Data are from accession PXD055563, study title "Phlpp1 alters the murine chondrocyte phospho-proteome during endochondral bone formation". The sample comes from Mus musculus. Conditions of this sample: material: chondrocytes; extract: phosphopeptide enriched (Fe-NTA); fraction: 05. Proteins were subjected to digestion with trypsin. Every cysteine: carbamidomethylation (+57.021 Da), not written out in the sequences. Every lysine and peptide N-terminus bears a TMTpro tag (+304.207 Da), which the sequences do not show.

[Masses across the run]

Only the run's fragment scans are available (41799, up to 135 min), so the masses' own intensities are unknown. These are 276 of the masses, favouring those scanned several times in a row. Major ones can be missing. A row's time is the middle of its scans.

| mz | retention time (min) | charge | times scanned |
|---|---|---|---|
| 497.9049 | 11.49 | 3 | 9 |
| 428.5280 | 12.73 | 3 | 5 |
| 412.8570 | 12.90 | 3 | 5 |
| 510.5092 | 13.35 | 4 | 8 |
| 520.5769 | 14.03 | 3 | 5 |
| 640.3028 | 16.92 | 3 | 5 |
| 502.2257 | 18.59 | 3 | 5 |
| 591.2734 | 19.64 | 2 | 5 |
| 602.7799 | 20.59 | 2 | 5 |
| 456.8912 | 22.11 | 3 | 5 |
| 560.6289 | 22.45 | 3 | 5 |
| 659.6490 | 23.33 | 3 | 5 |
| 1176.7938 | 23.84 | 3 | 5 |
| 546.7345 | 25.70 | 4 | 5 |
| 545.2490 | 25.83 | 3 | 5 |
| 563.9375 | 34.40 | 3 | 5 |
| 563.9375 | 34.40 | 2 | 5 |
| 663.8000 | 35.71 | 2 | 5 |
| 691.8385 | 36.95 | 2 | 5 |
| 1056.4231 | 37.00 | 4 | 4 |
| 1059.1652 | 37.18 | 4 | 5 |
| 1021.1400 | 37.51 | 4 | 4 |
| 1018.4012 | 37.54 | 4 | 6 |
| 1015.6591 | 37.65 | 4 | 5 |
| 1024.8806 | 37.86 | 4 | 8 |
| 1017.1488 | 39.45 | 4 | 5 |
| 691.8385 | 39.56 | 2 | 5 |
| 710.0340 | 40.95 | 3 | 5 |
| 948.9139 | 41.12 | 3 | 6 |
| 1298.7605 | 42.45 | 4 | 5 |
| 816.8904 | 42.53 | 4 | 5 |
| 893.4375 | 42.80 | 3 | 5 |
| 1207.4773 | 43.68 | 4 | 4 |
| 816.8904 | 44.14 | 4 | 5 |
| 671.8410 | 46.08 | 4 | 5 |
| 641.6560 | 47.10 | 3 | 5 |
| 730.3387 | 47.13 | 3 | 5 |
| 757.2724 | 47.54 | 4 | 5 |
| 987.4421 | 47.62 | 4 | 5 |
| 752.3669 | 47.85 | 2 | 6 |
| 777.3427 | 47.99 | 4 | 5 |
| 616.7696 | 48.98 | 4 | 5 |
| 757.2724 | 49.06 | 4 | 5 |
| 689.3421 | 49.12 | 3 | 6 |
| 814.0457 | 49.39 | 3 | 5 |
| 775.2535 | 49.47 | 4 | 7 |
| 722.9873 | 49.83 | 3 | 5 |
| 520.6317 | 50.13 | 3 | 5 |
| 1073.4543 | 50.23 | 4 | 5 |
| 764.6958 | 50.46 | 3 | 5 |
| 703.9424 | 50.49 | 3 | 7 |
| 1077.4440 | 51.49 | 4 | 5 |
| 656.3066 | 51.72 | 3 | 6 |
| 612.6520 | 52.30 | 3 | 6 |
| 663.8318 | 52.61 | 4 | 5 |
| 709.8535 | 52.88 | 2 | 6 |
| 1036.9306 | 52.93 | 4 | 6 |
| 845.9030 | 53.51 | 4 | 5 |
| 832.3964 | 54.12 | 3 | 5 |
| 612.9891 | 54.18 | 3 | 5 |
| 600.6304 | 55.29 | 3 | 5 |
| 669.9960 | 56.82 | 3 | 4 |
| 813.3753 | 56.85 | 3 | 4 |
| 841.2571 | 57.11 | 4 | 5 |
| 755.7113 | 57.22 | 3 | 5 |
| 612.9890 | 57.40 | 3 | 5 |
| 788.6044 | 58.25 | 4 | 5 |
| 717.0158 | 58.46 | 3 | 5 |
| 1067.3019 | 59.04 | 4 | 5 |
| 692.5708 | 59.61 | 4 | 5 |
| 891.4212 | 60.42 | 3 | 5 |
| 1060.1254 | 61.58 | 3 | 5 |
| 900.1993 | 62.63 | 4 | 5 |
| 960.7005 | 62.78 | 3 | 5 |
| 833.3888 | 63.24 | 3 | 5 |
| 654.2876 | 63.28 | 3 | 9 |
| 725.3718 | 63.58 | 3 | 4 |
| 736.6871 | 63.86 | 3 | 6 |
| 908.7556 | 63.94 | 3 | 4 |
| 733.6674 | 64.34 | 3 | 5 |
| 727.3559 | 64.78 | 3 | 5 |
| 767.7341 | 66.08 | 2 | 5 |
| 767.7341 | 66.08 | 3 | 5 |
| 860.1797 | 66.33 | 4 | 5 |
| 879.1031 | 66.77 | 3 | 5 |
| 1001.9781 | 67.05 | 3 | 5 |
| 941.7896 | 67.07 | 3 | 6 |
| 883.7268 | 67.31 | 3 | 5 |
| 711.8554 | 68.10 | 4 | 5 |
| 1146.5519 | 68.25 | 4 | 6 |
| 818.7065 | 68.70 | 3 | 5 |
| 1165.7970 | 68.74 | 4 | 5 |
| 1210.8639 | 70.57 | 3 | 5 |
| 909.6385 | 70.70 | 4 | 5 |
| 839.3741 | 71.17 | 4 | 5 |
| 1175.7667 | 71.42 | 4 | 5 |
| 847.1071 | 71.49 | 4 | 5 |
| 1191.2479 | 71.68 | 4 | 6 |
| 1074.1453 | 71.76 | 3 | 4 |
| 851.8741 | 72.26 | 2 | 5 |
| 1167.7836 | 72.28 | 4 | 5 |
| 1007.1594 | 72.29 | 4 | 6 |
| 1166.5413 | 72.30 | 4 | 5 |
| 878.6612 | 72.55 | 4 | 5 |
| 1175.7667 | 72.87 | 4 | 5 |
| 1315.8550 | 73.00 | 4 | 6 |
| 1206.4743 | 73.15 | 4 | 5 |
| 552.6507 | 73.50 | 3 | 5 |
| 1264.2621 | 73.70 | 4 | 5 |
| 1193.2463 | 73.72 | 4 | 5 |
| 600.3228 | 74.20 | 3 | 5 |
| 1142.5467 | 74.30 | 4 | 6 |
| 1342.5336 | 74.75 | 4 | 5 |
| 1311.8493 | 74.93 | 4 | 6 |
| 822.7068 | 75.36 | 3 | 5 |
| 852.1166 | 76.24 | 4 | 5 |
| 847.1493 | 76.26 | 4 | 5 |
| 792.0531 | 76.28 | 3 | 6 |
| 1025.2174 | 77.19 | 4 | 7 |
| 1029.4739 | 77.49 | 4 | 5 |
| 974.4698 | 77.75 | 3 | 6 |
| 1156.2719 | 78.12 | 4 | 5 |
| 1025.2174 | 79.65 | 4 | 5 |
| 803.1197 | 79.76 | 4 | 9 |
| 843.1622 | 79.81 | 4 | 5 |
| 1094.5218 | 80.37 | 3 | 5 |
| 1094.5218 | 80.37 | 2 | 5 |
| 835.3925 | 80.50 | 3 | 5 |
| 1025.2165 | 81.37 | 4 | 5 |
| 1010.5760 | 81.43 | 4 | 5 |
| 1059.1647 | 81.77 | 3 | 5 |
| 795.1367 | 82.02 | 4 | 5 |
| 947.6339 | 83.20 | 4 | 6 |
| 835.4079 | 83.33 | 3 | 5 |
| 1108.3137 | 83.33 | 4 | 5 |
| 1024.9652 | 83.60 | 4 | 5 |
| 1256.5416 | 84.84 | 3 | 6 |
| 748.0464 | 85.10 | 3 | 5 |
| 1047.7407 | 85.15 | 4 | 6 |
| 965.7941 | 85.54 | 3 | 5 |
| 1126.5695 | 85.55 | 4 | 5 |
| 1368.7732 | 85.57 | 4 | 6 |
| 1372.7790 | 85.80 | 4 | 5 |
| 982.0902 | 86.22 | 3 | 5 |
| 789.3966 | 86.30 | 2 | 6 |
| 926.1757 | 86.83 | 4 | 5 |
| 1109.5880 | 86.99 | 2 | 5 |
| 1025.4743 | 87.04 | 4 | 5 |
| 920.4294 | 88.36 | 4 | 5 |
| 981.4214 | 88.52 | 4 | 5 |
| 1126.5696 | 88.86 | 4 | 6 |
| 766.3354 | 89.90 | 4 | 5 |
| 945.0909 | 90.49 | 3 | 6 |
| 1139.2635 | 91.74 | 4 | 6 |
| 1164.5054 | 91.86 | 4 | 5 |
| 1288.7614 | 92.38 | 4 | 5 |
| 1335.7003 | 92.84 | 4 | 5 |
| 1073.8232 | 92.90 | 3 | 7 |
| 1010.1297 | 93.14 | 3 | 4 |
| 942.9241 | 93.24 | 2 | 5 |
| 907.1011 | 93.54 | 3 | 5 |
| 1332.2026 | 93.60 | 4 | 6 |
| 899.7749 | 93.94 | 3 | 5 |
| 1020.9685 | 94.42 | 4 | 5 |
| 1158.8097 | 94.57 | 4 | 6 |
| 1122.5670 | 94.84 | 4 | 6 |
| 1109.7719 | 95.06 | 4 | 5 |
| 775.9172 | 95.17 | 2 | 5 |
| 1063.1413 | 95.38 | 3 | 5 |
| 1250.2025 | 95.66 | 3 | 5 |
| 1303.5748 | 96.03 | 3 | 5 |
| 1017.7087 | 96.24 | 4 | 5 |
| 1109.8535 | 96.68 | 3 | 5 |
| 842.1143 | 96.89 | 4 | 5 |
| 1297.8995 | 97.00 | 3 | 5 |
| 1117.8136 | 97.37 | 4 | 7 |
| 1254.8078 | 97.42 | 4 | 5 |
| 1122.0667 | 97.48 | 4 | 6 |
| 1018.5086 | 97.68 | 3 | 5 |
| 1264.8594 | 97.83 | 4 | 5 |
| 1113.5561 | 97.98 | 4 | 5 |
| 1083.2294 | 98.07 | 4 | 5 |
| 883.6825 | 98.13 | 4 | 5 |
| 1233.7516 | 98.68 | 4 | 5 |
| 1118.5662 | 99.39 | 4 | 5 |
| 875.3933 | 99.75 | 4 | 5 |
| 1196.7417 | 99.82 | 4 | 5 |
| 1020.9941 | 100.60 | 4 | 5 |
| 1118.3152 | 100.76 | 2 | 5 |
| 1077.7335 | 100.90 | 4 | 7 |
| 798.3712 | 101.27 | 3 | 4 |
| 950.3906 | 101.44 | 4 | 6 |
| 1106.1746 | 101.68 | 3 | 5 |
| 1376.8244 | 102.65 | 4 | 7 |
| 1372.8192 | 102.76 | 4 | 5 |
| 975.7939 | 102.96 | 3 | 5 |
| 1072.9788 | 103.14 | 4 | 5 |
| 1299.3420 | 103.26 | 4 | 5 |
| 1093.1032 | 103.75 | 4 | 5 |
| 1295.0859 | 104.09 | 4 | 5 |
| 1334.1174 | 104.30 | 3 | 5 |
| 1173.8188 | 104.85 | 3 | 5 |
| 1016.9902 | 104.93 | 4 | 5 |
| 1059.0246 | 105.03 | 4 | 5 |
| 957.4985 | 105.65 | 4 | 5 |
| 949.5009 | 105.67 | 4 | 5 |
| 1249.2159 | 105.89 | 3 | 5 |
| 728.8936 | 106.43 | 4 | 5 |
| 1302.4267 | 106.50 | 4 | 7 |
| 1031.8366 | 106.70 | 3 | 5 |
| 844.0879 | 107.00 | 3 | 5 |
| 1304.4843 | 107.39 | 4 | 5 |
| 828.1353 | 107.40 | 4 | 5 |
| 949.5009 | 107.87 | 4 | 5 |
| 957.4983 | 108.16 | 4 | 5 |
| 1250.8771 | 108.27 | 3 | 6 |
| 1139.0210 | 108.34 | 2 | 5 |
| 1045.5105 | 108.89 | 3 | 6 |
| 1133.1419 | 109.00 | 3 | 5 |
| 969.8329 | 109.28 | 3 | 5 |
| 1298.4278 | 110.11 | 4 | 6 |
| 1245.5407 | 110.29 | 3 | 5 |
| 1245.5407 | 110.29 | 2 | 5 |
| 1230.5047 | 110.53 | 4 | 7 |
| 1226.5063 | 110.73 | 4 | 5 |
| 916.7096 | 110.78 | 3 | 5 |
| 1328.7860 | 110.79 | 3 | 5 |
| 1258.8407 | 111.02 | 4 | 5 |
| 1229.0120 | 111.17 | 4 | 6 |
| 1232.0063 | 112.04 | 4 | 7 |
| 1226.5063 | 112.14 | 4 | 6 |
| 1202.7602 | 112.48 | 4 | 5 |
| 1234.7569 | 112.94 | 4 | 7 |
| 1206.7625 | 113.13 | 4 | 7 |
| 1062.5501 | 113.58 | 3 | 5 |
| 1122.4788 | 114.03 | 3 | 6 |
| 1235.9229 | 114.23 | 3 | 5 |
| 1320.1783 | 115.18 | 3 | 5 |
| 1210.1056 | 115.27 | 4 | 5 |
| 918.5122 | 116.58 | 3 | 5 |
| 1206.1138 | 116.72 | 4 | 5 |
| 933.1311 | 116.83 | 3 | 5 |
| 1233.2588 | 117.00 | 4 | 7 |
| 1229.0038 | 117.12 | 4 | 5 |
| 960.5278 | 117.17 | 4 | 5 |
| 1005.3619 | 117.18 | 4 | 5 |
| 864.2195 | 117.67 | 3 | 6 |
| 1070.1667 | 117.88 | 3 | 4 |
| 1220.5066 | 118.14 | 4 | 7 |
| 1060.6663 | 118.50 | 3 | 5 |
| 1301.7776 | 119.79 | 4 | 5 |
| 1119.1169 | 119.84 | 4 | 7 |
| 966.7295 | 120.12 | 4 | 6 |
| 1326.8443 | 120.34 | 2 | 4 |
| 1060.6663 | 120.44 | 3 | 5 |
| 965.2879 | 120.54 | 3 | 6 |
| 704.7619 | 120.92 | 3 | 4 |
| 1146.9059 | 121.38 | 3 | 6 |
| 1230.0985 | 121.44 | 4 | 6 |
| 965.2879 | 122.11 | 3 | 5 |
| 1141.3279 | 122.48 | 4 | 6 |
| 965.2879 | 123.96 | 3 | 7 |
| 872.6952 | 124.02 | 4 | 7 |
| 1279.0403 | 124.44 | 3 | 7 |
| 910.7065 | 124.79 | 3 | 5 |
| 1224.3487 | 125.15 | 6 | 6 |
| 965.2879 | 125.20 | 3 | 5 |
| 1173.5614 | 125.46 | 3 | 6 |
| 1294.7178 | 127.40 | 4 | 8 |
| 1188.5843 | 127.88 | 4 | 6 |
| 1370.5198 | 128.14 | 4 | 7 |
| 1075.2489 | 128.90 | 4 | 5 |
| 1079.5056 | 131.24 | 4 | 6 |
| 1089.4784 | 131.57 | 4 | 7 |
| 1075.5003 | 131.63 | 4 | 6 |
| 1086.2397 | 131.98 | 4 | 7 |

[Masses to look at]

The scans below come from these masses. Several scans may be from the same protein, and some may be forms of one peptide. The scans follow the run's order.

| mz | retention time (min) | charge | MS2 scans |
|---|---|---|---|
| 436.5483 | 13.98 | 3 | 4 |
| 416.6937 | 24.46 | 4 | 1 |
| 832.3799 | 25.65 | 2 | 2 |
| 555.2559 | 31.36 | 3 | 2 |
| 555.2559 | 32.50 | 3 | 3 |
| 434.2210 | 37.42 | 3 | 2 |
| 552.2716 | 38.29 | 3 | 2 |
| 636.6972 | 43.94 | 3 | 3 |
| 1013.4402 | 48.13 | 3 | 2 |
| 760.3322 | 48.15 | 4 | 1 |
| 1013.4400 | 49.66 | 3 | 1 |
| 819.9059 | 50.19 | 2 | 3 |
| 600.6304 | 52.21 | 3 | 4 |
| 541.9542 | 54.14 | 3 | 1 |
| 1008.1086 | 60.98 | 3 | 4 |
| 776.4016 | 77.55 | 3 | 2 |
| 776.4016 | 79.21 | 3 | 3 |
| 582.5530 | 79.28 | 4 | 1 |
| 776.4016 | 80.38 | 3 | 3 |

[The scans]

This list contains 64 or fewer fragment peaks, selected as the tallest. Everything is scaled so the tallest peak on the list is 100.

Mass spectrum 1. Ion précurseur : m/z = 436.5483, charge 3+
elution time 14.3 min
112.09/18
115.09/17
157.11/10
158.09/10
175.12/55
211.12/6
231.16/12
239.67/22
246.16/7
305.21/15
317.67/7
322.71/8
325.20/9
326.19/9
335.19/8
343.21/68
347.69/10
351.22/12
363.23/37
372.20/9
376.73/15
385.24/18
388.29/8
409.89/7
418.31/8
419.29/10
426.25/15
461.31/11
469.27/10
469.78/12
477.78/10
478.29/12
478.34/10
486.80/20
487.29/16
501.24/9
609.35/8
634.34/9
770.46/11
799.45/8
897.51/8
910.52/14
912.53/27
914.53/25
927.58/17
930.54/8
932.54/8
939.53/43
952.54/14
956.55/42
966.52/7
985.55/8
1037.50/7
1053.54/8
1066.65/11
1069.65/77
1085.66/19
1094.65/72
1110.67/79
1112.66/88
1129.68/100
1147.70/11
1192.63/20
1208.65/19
ID: RS(ph)RT(ph)PAR, leaning, 80%; or none of these, doubtful, 20%
Protein: Serine/arginine repetitive matrix protein 2 (Srrm2, Q8BTI8) (or a close relative), if the peptide is right
Annotation:
y1	175.12
y2	246.16
y3	343.21
b1	461.31
b1^2	231.16
y1-18	157.11
y1-17	158.09
y3-18	325.20
y3-17	326.19
y4-98	426.25
imm(R-17)	112.09
whole tag	305.21

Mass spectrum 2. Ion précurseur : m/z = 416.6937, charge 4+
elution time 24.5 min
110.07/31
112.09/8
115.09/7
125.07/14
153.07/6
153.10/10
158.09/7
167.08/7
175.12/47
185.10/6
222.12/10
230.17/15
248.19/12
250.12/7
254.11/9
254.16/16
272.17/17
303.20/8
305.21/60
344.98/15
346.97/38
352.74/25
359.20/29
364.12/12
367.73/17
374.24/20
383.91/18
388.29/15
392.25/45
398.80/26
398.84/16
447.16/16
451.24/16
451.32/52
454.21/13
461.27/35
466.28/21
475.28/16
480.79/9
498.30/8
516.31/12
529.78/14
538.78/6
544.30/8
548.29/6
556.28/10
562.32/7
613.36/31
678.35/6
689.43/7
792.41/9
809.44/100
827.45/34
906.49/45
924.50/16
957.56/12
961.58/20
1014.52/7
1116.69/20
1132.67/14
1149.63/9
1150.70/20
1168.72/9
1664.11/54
ID: SST(ph)PPRQS(ph)PSR, tentative, 45%; or SS(ph)TPPRQS(ph)PSR, tentative, 45%; or S(ph)STPPRQS(ph)PSR, doubtful, 5%
Protein: Serine/arginine repetitive matrix protein 2 (Srrm2, Q8BTI8)
Annotation (top candidate):
y1	175.12
y3	359.20
y7^2	454.21
b1	392.25
y1-17	158.09
y5-98	556.28
y7-98	809.44
y8-98	906.49
b2-18	461.27
b3-98	562.32
imm(R-17)	112.09
whole tag	305.21

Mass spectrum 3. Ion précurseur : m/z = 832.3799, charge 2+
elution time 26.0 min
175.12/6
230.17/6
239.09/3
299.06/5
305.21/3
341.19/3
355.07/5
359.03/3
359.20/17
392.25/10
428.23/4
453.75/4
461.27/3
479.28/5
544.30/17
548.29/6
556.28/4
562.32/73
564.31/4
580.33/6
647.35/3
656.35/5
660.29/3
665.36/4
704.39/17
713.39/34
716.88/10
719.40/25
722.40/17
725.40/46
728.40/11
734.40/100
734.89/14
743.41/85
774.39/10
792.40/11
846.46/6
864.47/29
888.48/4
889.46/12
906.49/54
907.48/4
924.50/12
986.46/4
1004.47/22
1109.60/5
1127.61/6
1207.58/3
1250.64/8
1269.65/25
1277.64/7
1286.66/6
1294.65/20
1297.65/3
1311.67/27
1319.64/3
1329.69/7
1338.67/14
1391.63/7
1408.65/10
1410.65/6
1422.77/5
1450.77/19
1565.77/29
ID: SST(ph)PPRQSPS(ph)R, tentative, 60%; or SST(ph)PPRQS(ph)PSR, tentative, 40%
Protein: Serine/arginine repetitive matrix protein 2 (Srrm2, Q8BTI8)
Annotation (top candidate):
y1	175.12
y8	1004.47
b1	392.25
b2	479.28
b3	660.29
y3-98	341.19
y4-98	428.23
y5-98	556.28
y8-98	906.49
y8-18	986.46
y8-98^2	453.75
b2-18	461.27
b3-98	562.32
b8-98	1127.61
b8-18	1207.58
b8-98^2	564.31
whole tag	305.21

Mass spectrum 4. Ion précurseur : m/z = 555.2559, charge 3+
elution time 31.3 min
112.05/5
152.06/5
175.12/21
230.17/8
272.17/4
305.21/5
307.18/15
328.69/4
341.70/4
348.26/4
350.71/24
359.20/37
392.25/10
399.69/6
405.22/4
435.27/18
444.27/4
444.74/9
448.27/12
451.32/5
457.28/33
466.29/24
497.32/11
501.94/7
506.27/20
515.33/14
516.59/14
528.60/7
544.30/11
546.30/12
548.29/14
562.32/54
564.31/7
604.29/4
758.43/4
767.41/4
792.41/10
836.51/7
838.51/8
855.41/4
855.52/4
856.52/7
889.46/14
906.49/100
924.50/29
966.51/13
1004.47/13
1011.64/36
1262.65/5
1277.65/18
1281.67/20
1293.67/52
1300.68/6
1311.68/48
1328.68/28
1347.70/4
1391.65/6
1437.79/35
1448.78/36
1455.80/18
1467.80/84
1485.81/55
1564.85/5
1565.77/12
ID: SST(ph)PPRQS(ph)PSR, leaning, 80%; or SS(ph)TPPRQS(ph)PSR, doubtful, 15%
Protein: Serine/arginine repetitive matrix protein 2 (Srrm2, Q8BTI8)
Annotation (top candidate):
y1	175.12
y3	359.20
y8	1004.47
b1	392.25
y7-98^2	405.22
y8-98	906.49
b3-98	562.32
b8-98^2	604.29
b10-98	1391.65
whole tag	305.21

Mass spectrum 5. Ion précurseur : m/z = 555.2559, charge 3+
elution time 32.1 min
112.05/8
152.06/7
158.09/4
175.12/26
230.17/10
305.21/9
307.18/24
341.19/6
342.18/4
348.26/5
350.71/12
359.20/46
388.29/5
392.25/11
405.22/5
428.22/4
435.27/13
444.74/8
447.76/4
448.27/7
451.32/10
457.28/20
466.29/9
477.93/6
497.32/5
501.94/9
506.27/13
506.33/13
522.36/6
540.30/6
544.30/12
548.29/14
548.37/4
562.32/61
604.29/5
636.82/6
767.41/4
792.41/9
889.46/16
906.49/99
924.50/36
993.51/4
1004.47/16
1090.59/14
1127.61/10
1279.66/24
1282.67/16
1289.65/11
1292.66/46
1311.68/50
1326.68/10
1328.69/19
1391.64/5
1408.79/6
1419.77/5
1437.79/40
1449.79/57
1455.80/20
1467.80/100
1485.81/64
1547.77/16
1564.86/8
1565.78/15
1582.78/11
ID: SST(ph)PPRQS(ph)PSR, leaning, 80%; or SS(ph)TPPRQS(ph)PSR, doubtful, 20%
Protein: Serine/arginine repetitive matrix protein 2 (Srrm2, Q8BTI8)
Annotation (top candidate):
y1	175.12
y3	359.20
y8	1004.47
b1	392.25
y1-17	158.09
y3-18	341.19
y3-17	342.18
y4-98	428.22
y7-98^2	405.22
y8-98	906.49
b3-98	562.32
b8-98^2	604.29
b10-98	1391.64
whole tag	305.21

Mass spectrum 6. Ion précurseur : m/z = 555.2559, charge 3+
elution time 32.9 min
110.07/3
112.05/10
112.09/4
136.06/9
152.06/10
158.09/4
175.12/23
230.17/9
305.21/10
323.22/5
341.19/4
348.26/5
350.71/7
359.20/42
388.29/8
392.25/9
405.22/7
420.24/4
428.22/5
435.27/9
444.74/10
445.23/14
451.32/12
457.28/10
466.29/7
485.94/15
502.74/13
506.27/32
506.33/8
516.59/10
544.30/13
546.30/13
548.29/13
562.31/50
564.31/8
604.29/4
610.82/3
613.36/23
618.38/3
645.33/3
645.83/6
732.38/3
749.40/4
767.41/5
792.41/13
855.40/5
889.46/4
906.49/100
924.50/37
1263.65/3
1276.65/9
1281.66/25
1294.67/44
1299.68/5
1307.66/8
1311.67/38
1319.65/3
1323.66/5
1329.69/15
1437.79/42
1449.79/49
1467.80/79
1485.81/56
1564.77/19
ID: SST(ph)PPRQS(ph)PSR, fairly confident, 85%; or SS(ph)TPPRQS(ph)PSR, doubtful, 15%
Protein: Serine/arginine repetitive matrix protein 2 (Srrm2, Q8BTI8)
Annotation (top candidate):
y1	175.12
y3	359.20
y8^2	502.74
b1	392.25
y1-17	158.09
y3-18	341.19
y4-98	428.22
y7-98^2	405.22
y8-98	906.49
b3-98	562.31
b8-98^2	604.29
imm(R-17)	112.09
whole tag	305.21

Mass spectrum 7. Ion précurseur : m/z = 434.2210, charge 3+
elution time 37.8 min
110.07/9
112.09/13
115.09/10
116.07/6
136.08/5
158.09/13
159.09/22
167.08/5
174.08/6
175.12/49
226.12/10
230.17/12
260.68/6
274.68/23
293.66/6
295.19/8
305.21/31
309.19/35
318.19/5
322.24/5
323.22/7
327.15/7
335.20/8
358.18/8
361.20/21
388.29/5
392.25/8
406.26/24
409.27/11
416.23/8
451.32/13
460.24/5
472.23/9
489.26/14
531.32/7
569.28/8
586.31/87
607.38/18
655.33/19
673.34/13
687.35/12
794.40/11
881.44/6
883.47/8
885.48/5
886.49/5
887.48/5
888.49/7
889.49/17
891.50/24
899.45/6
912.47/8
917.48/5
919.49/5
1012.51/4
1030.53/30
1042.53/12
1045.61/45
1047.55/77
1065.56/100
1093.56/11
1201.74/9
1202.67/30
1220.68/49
ID: SRS(ph)PQWR, confident, 99%
Protein: Serine/arginine repetitive matrix protein 2 (Srrm2, Q8BTI8)
Annotation:
y1	175.12
y2	361.20
y3	489.26
y4	586.31
y4^2	293.66
b1	392.25
b2^2	274.68
b3^2	358.18
y1-17	158.09
y3-17	472.23
y4-17	569.28
y5-98	655.33
b2-17	531.32
b3-98^2	309.19
a3	687.35
imm(R-17)	112.09
imm(W)	159.09
whole tag	305.21

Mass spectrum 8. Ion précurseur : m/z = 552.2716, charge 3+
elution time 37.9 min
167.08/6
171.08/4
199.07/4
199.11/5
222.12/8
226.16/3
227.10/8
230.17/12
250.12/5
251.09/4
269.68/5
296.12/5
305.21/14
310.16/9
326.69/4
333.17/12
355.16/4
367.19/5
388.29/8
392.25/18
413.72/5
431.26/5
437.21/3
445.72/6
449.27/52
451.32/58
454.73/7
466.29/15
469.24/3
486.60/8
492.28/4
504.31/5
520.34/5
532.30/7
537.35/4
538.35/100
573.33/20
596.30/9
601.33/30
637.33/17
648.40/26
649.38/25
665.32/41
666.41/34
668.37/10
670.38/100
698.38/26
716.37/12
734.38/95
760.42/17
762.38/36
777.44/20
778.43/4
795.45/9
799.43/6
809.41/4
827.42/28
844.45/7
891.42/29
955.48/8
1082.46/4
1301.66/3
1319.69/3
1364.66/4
ID: SGM(ox)S(ph)PEQSK, confident, 99%
Protein: Serine/arginine repetitive matrix protein 2 (Srrm2, Q8BTI8)
Annotation:
y1	451.32
y1^2	226.16
y2	538.35
y2^2	269.68
y3	666.41
y4	795.45
b1	392.25
b2	449.27
b3	596.30
y2-18	520.34
y3-18	648.40
y3-17	649.38
y4-18	777.44
y4-17	778.43
b2-18	431.26
b3-64	532.30
b4-98	665.32
b5-98	762.38
b6-98	891.42
internal PE-28	199.11
internal PE	227.10
internal PEQ	355.16
whole tag	305.21

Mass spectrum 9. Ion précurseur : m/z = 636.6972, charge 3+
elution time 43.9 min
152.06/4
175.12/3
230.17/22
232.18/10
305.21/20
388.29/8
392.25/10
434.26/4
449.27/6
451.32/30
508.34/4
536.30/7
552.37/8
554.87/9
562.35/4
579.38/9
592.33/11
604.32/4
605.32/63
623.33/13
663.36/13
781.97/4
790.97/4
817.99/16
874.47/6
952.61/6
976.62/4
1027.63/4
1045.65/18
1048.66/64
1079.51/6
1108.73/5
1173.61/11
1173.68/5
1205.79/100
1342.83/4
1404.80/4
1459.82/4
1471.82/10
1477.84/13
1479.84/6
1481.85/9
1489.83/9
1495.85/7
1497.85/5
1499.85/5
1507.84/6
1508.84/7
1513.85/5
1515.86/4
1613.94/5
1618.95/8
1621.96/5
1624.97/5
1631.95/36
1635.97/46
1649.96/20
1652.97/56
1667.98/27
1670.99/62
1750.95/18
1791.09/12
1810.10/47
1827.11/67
ID: SGSS(ph)PPKQK, confident, 99%
Protein: Serine/arginine repetitive matrix protein 2 (Srrm2, Q8BTI8)
Annotation:
y1	451.32
y2	579.38
y4	1108.73
y4^2	554.87
y5	1205.79
y7	1459.82
b1	392.25
b2	449.27
b3	536.30
y2-17	562.35
b4-98	605.32
whole tag	305.21

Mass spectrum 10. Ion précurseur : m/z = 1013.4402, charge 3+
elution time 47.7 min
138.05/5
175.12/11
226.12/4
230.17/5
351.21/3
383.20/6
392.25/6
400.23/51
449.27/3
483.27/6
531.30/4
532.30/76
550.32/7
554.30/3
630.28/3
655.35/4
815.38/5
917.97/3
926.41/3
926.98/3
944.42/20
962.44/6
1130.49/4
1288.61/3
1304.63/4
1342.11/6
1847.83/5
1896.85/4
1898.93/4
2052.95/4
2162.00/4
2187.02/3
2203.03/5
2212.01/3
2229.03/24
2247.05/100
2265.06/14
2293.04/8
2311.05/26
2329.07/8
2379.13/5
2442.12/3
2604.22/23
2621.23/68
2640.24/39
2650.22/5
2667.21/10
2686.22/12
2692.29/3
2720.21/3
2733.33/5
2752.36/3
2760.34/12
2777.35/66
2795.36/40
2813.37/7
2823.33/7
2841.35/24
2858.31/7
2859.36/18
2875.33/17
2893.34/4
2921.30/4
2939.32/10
ID: SGT(ph)PPRPGSVTNM(ox)QADECTAT(ph)PQR, fairly confident, 85%; or none of these, doubtful, 15%
Protein: Serine/arginine repetitive matrix protein 2 (Srrm2, Q8BTI8)
Annotation:
y1	175.12
y3	400.23
b1	392.25
b2	449.27
b3	630.28
y3-17	383.20
y4-98	483.27
y5-98	554.30
y6-98	655.35
y7-98	815.38
y8-98	944.42
y10-98	1130.49
y21-98	2311.05
b3-98	532.30
b16-98	1898.93
internal PPR	351.21

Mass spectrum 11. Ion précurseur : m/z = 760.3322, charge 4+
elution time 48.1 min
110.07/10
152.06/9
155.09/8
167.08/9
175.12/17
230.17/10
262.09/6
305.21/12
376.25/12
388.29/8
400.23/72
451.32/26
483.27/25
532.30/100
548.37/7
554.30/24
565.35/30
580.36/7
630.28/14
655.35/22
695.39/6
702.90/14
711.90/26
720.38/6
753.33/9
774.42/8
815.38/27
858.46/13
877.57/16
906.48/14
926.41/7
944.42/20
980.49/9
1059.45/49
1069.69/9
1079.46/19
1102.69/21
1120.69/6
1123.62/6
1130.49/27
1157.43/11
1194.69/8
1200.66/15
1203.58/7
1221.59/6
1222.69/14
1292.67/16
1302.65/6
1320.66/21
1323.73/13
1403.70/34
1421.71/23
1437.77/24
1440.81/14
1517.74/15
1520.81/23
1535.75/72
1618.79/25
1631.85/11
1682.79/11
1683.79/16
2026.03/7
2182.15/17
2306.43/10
Same neutral mass as scan 10, in a different charge state and at about the same time. Recurring here: that scan's b3, y1 and y3.
ID: SGT(ph)PPRPGSVTNM(ox)QADECTAT(ph)PQR, fairly confident, 90%; or S(ph)GTPPRPGSVTNM(ox)QADECTAT(ph)PQR, doubtful, 10%
Protein: Serine/arginine repetitive matrix protein 2 (Srrm2, Q8BTI8)
Annotation (top candidate):
y1	175.12
y3	400.23
y6	753.33
y9	1157.43
b3	630.28
b6	980.49
b9	1221.59
b10	1320.66
b11	1421.71
b12	1535.75
b13	1682.79
y4-98	483.27
y5-98	554.30
y6-98	655.35
y7-98	815.38
y8-98	944.42
y9-98	1059.45
y10-98	1130.49
b3-98	532.30
b9-98	1123.62
b9-18	1203.58
b10-98	1222.69
b10-18	1302.65
b11-98	1323.73
b11-18	1403.70
b12-98	1437.77
b12-18	1517.74
b13-64	1618.79
a10	1292.67
internal NM(ox)	262.09
whole tag	305.21
b13 M+1	1683.79

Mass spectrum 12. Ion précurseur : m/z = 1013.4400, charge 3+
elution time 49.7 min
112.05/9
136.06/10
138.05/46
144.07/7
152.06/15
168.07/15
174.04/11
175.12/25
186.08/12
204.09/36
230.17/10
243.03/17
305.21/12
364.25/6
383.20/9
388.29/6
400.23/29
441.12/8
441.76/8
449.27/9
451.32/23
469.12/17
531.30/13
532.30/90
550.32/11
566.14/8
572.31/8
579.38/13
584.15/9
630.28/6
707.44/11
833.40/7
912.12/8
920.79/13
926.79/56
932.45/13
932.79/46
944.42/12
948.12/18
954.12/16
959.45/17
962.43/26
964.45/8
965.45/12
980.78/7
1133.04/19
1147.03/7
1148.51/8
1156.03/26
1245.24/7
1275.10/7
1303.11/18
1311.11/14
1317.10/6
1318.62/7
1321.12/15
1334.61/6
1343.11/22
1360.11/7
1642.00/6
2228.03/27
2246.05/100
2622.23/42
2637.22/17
Same precursor as scan 10, but 2 min later. A modification may sit on another residue here, which would move the fragments between the two sites. Recurring here: that scan's b2, b3, y1 and y3.
ID: SGT(ph)PPRPGS(ph)VTNM(ox)QADECTATPQR, tentative, 55%; or SGT(ph)PPRPGSVT(ph)NM(ox)QADECTATPQR, doubtful, 35%
Protein: Serine/arginine repetitive matrix protein 2 (Srrm2, Q8BTI8)
Annotation (top candidate):
y1	175.12
y3	400.23
y5	572.31
y7	833.40
y8	962.43
y10	1148.51
b2	449.27
b3	630.28
y3-17	383.20
y8-18	944.42
y21-98^2	1156.03
b3-98	532.30
b6-98^2	441.76
a1	364.25
parent-98^3	980.78
whole tag	305.21

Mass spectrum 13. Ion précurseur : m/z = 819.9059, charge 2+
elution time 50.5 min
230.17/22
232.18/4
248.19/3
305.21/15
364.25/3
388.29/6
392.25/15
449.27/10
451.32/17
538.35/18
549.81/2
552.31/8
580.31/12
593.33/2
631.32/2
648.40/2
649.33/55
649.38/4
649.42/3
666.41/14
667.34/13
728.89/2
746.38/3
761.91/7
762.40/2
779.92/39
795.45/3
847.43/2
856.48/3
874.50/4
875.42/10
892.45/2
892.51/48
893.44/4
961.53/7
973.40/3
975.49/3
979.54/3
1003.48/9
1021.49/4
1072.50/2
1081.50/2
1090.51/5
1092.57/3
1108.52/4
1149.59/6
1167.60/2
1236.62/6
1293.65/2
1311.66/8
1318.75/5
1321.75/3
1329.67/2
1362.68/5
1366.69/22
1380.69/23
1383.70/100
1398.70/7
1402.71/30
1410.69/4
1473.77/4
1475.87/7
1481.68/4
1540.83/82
Compared with scan 8, the neutral mass is about 16.00 Da lighter. Shared peaks include scan 8's b1, b2, y1, y2, y3 and y4. Moved by the same mass: scan 8's b3 to 580.31.
ID: SGMS(ph)PEQSK, confident, 99%
Protein: Serine/arginine repetitive matrix protein 2 (Srrm2, Q8BTI8)
Annotation:
y1	451.32
y2	538.35
y3	666.41
y4	795.45
y5	892.51
b1	392.25
b2	449.27
b3	580.31
b6	973.40
y3-18	648.40
y3-17	649.38
y5-18	874.50
y6-98	961.53
y7-98	1092.57
y8-98	1149.59
b4-98	649.33
b5-98	746.38
b6-98	875.42
b7-98	1003.48
b8-98	1090.51
a1	364.25
a3	552.31
whole tag	305.21

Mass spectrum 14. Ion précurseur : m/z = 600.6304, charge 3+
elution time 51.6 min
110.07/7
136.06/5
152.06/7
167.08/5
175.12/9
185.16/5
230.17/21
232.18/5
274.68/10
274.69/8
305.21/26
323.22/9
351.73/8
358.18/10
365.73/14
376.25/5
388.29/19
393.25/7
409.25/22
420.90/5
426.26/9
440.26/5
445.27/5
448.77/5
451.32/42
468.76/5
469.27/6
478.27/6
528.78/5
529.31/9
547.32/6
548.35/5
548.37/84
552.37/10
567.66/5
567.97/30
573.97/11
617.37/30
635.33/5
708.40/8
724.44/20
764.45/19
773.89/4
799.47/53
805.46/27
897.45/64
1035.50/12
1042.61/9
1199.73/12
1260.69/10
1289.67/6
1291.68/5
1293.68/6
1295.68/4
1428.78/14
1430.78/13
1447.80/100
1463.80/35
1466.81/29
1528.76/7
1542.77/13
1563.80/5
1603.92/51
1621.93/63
ID: SRS(ph)IS(ph)PCPK, confident, 98%
Protein: Serine/arginine repetitive matrix protein 2 (Srrm2, Q8BTI8)
Annotation:
y1	451.32
y2	548.37
y2^2	274.69
y3	708.40
y4	805.46
b2	548.35
b2^2	274.68
b3^2	358.18
b3-98	617.37
b4-98^2	365.73
b5-98	897.45
parent-98^3	567.97
whole tag	305.21

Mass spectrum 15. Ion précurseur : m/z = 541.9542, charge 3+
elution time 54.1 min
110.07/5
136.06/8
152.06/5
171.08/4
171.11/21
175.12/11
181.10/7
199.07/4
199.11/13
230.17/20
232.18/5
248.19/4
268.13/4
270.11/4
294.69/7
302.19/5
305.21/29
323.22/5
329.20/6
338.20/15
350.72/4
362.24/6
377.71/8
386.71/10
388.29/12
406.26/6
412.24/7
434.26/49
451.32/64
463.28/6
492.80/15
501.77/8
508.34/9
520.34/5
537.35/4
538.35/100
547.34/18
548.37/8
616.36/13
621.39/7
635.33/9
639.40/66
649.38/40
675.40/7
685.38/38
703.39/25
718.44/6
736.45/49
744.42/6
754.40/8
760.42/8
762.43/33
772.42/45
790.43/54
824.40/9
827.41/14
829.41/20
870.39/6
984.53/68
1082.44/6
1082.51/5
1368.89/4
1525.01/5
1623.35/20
ID: EIS(ph)SSPTSK, tentative, 55%; or EISSS(ph)PTSK, doubtful, 25%; or EISS(ph)SPTSK, doubtful, 15%
Protein: Serine/arginine repetitive matrix protein 2 (Srrm2, Q8BTI8)
Annotation (top candidate):
y1	451.32
y2	538.35
y3	639.40
y4	736.45
b1	434.26
b2	547.34
y2-18	520.34
y3-18	621.39
y4-18	718.44
b3-98	616.36
b4-98	703.39
b5-98	790.43
b5-18	870.39
a1	406.26
internal PT-28	171.11
internal PT-18	181.10
internal PT	199.11
whole tag	305.21

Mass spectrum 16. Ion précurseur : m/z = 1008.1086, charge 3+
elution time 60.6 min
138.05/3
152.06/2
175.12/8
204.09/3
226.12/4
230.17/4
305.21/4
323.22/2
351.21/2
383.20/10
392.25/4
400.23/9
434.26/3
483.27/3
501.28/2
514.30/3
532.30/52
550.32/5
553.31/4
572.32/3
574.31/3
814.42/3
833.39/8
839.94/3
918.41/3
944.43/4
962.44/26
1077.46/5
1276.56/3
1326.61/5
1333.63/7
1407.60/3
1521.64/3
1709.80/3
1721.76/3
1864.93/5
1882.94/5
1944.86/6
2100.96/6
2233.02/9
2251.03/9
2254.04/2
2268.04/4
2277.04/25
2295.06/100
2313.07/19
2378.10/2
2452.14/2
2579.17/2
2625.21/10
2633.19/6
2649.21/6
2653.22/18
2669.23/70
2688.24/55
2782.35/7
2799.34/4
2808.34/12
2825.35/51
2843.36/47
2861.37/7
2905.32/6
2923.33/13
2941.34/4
Relative to scan 10, the neutral mass is about 15.99 Da lighter. Shared peaks include scan 10's b1, y1 and y3.
ID: SGT(ph)PPRPGS(ph)VTNMQADECTATPQR, fairly confident, 85%; or SGT(ph)PPRPGSVT(ph)NMQADECTATPQR, doubtful, 10%
Protein: Serine/arginine repetitive matrix protein 2 (Srrm2, Q8BTI8)
Annotation (top candidate):
y1	175.12
y3	400.23
y4	501.28
y5	572.32
y7	833.39
y8	962.44
y9	1077.46
y11	1276.56
y12	1407.60
y13	1521.64
y15	1721.76
b1	392.25
y3-17	383.20
y4-18	483.27
y8-18	944.43
y18-98	1944.86
y19-98	2100.96
y21-98	2295.06
b3-98	532.30
internal PPR	351.21
whole tag	305.21

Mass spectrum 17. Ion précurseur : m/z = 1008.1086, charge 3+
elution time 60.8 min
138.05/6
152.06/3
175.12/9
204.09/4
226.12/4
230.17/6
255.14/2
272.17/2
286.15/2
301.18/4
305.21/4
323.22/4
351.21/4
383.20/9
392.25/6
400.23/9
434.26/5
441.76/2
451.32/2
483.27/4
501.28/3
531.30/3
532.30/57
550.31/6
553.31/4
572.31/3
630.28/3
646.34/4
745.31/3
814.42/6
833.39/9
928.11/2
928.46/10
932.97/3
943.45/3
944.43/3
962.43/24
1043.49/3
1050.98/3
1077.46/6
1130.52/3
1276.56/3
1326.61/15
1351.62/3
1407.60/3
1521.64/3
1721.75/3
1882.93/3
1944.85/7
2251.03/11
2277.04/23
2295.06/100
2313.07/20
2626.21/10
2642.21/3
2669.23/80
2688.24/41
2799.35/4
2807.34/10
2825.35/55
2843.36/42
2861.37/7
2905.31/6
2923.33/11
Same precursor as scan 16 and at about the same time. The peaks in common include scan 16's y5, y7, y8, y9, y11, y12, y13 and y15.
ID: SGT(ph)PPRPGS(ph)VTNMQADECTATPQR, fairly confident, 85%; or SGT(ph)PPRPGSVT(ph)NMQADECTATPQR, doubtful, 10%
Protein: Serine/arginine repetitive matrix protein 2 (Srrm2, Q8BTI8)
Annotation (top candidate):
y1	175.12
y3	400.23
y4	501.28
y5	572.31
y7	833.39
y8	962.43
y9	1077.46
y11	1276.56
y12	1407.60
y13	1521.64
y15	1721.75
b1	392.25
b3	630.28
y2-17	286.15
y3-17	383.20
y4-18	483.27
y8-18	944.43
y18-98	1944.85
y19-98^2	1050.98
y21-98	2295.06
b3-98	532.30
b6-98^2	441.76
internal PPR	351.21
whole tag	305.21

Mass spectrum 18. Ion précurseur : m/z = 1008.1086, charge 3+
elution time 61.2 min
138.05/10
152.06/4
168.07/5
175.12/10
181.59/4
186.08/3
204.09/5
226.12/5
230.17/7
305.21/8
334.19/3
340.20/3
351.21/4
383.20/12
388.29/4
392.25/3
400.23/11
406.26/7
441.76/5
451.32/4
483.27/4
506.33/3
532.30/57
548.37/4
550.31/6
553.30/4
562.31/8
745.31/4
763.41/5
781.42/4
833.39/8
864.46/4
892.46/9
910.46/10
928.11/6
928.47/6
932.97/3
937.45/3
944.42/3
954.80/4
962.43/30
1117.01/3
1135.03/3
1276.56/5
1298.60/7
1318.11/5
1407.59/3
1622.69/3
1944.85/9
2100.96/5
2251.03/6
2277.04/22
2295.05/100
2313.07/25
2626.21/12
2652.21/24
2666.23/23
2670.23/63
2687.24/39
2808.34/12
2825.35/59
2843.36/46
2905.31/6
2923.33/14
ID: SGT(ph)PPRPGSVT(ph)NMQADECTATPQR, tentative, 50%; or SGT(ph)PPRPGS(ph)VTNMQADECTATPQR, doubtful, 35%; or none of these, doubtful, 15%
Protein: Serine/arginine repetitive matrix protein 2 (Srrm2, Q8BTI8)
Annotation (top candidate):
y1	175.12
y3	400.23
y7	833.39
y8	962.43
y11	1276.56
y12	1407.59
b1	392.25
y3-17	383.20
y4-18	483.27
y8-18	944.42
y18-98	1944.85
y19-98	2100.96
y21-98	2295.05
b3-98	532.30
b6-98^2	441.76
b9-98^2	562.31
internal PPR	351.21
whole tag	305.21

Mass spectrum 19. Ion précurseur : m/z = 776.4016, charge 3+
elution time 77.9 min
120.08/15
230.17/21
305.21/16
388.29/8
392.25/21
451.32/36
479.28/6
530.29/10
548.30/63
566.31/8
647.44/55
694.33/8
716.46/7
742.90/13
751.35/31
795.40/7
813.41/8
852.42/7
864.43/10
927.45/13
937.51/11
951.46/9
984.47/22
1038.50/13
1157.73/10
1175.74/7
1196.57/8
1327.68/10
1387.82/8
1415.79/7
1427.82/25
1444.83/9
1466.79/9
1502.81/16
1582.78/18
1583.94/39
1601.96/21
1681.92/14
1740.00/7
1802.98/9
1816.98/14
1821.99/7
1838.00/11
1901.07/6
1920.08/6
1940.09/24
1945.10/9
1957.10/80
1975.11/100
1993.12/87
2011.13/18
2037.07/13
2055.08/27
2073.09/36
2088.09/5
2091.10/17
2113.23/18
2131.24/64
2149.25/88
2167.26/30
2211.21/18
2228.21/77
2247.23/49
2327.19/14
ID: SSS(ph)PVTELTARS(ph)PVK, leaning, 75%; or SSS(ph)PVT(ph)ELTARSPVK, doubtful, 10%; or SSSPVT(ph)ELTARS(ph)PVK, doubtful, 10%
Protein: Serine/arginine repetitive matrix protein 2 (Srrm2, Q8BTI8)
Annotation (top candidate):
y1	451.32
y3	647.44
y12	1681.92
b1	392.25
b2	479.28
y4-98	716.46
y8-98	1157.73
y10-98	1387.82
y12-98	1583.94
b3-98	548.30
b11-98	1415.79
b12-98	1582.78
parent	2327.19
whole tag	305.21

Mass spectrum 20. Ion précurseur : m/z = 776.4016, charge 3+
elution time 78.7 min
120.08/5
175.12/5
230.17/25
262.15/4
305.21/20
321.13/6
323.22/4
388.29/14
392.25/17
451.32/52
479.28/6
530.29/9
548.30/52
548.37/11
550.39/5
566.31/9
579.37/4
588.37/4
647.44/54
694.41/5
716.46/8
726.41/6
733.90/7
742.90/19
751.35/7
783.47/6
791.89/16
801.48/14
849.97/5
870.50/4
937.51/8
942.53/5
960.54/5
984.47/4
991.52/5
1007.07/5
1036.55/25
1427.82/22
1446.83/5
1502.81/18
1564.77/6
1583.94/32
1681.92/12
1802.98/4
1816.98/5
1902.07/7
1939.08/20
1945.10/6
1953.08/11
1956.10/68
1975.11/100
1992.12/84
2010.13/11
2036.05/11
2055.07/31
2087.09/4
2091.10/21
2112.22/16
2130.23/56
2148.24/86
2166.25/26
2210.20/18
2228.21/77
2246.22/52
ID: SSS(ph)PVTELTARS(ph)PVK, fairly confident, 90%
Protein: Serine/arginine repetitive matrix protein 2 (Srrm2, Q8BTI8)
Annotation:
y1	451.32
y2	550.39
y3	647.44
y12	1681.92
b1	392.25
b2	479.28
y4-98	716.46
y8-98^2	579.37
y10-98^2	694.41
y12-98	1583.94
b3-98	548.30
b12-98^2	791.89
whole tag	305.21

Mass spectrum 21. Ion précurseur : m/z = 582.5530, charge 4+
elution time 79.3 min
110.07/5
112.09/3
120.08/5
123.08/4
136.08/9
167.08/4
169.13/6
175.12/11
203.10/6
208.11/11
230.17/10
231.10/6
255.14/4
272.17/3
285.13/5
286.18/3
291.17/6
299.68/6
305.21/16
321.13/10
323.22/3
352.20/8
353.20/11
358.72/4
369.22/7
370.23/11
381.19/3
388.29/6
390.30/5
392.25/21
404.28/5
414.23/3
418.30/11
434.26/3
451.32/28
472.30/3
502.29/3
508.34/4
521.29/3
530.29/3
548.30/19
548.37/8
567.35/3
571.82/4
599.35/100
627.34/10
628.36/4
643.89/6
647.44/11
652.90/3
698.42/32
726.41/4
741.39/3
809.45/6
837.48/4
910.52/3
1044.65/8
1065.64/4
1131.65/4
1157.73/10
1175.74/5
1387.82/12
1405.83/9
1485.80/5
Same neutral mass as scan 20, at another charge. Shared peaks include that scan's b1, y1 and y3.
ID: SSS(ph)PVTELTARS(ph)PVK, leaning, 80%; or SS(ph)SPVTELTARS(ph)PVK, doubtful, 15%
Protein: Serine/arginine repetitive matrix protein 2 (Srrm2, Q8BTI8)
Annotation (top candidate):
y1	451.32
y3	647.44
y6^2	521.29
y7^2	571.82
y8^2	628.36
y10	1485.80
b1	392.25
y6-98^2	472.30
y7-98	1044.65
y8-98	1157.73
y9-98^2	643.89
y10-98	1387.82
b3-98	548.30
imm(R-17)	112.09
whole tag	305.21

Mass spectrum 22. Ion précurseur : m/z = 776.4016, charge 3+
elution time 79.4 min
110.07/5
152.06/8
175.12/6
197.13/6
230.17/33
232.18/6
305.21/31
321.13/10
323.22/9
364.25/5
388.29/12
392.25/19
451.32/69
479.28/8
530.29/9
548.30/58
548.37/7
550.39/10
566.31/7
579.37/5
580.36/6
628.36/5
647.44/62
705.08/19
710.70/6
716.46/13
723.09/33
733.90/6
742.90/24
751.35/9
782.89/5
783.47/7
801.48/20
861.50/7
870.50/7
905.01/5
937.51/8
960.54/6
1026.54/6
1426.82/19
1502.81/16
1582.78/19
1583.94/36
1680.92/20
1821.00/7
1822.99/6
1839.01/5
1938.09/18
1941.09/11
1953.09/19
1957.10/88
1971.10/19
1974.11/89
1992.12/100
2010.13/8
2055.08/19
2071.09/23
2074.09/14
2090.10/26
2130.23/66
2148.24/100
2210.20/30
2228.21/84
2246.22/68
The same precursor as scan 20. Shared peaks include scan 20's b1, b2, y1, y2 and y3.
ID: SSS(ph)PVTELTARS(ph)PVK, tentative, 60%; or SSSPVT(ph)ELTARS(ph)PVK, doubtful, 35%
Protein: Serine/arginine repetitive matrix protein 2 (Srrm2, Q8BTI8)
Annotation (top candidate):
y1	451.32
y2	550.39
y3	647.44
y8^2	628.36
b1	392.25
b2	479.28
y4-98	716.46
y8-98^2	579.37
y12-98	1583.94
b3-98	548.30
b12-98	1582.78
a1	364.25
whole tag	305.21

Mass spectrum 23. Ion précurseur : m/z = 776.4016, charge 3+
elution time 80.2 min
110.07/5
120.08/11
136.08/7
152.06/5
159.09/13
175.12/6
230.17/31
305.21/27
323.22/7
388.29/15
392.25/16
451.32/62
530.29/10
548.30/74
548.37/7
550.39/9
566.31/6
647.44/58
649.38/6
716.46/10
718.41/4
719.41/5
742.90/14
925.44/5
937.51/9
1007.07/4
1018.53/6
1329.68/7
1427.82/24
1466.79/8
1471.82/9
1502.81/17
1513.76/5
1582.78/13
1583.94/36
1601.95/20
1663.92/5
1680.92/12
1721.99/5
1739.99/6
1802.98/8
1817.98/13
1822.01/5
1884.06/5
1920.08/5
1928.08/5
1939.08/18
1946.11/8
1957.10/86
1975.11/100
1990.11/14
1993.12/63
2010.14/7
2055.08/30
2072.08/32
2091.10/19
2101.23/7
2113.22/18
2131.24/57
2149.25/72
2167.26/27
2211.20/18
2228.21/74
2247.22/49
ID: SSS(ph)PVTELTARS(ph)PVK, tentative, 50%; or SSSPVT(ph)ELTARS(ph)PVK, doubtful, 20%; or SS(ph)SPVTELTARS(ph)PVK, doubtful, 5%; or SSS(ph)PVT(ph)ELTARSPVK, doubtful, 5%; or none of these, doubtful, 20%
Protein: Serine/arginine repetitive matrix protein 2 (Srrm2, Q8BTI8)
Annotation (top candidate):
y1	451.32
y2	550.39
y3	647.44
b1	392.25
b11	1513.76
y4-98	716.46
y12-98	1583.94
y12-18	1663.92
b3-98	548.30
b6-18	925.44
b12-98	1582.78
whole tag	305.21

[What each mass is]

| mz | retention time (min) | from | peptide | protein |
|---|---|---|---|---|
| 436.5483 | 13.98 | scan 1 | RS(ph)RT(ph)PAR (uncertain) | Srrm2 (or a close relative), if the peptide is right |
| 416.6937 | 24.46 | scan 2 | SST(ph)PPRQS(ph)PSR (site uncertain) | Srrm2 |
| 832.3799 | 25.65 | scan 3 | SST(ph)PPRQSPS(ph)R (site uncertain) | Srrm2 |
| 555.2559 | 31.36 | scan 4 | SST(ph)PPRQS(ph)PSR (site uncertain) | Srrm2 |
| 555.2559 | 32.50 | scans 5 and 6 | SST(ph)PPRQS(ph)PSR (site uncertain) | Srrm2 |
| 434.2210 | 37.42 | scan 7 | SRS(ph)PQWR | Srrm2 |
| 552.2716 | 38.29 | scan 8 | SGM(ox)S(ph)PEQSK | Srrm2 |
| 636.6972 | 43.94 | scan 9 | SGSS(ph)PPKQK | Srrm2 |
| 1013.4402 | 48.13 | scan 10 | SGT(ph)PPRPGSVTNM(ox)QADECTAT(ph)PQR | Srrm2 |
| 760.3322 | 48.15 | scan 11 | SGT(ph)PPRPGSVTNM(ox)QADECTAT(ph)PQR (site uncertain) | Srrm2 |
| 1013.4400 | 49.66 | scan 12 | SGT(ph)PPRPGS(ph)VTNM(ox)QADECTATPQR (site uncertain) | Srrm2 |
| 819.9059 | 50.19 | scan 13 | SGMS(ph)PEQSK | Srrm2 |
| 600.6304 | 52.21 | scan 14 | SRS(ph)IS(ph)PCPK | Srrm2 |
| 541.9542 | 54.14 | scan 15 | EIS(ph)SSPTSK (site uncertain) | Srrm2 |
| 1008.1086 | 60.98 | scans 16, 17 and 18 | SGT(ph)PPRPGS(ph)VTNMQADECTATPQR (site uncertain) | Srrm2 |
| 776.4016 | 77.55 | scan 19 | SSS(ph)PVTELTARS(ph)PVK (site uncertain) | Srrm2 |
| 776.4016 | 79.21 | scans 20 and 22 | SSS(ph)PVTELTARS(ph)PVK | Srrm2 |
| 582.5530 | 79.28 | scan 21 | SSS(ph)PVTELTARS(ph)PVK (site uncertain) | Srrm2 |
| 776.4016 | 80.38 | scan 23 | SSS(ph)PVTELTARS(ph)PVK (site uncertain) | Srrm2 |

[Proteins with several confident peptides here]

- Scans 2, 3, 4, 5, 6, 7, 8, 9, 10, 11, 12, 13, 14, 15, 16, 17, 18, 19, 20, 21, 22 and 23: 8 peptides of Serine/arginine repetitive matrix protein 2 (Srrm2, Q8BTI8). These scans cover residues 450-458, 505-511, 794-802, 821-844, 875-885, 924-932, 1066-1080 and 1094-1102 of its 2703 residues. Scan 1 may belong here too.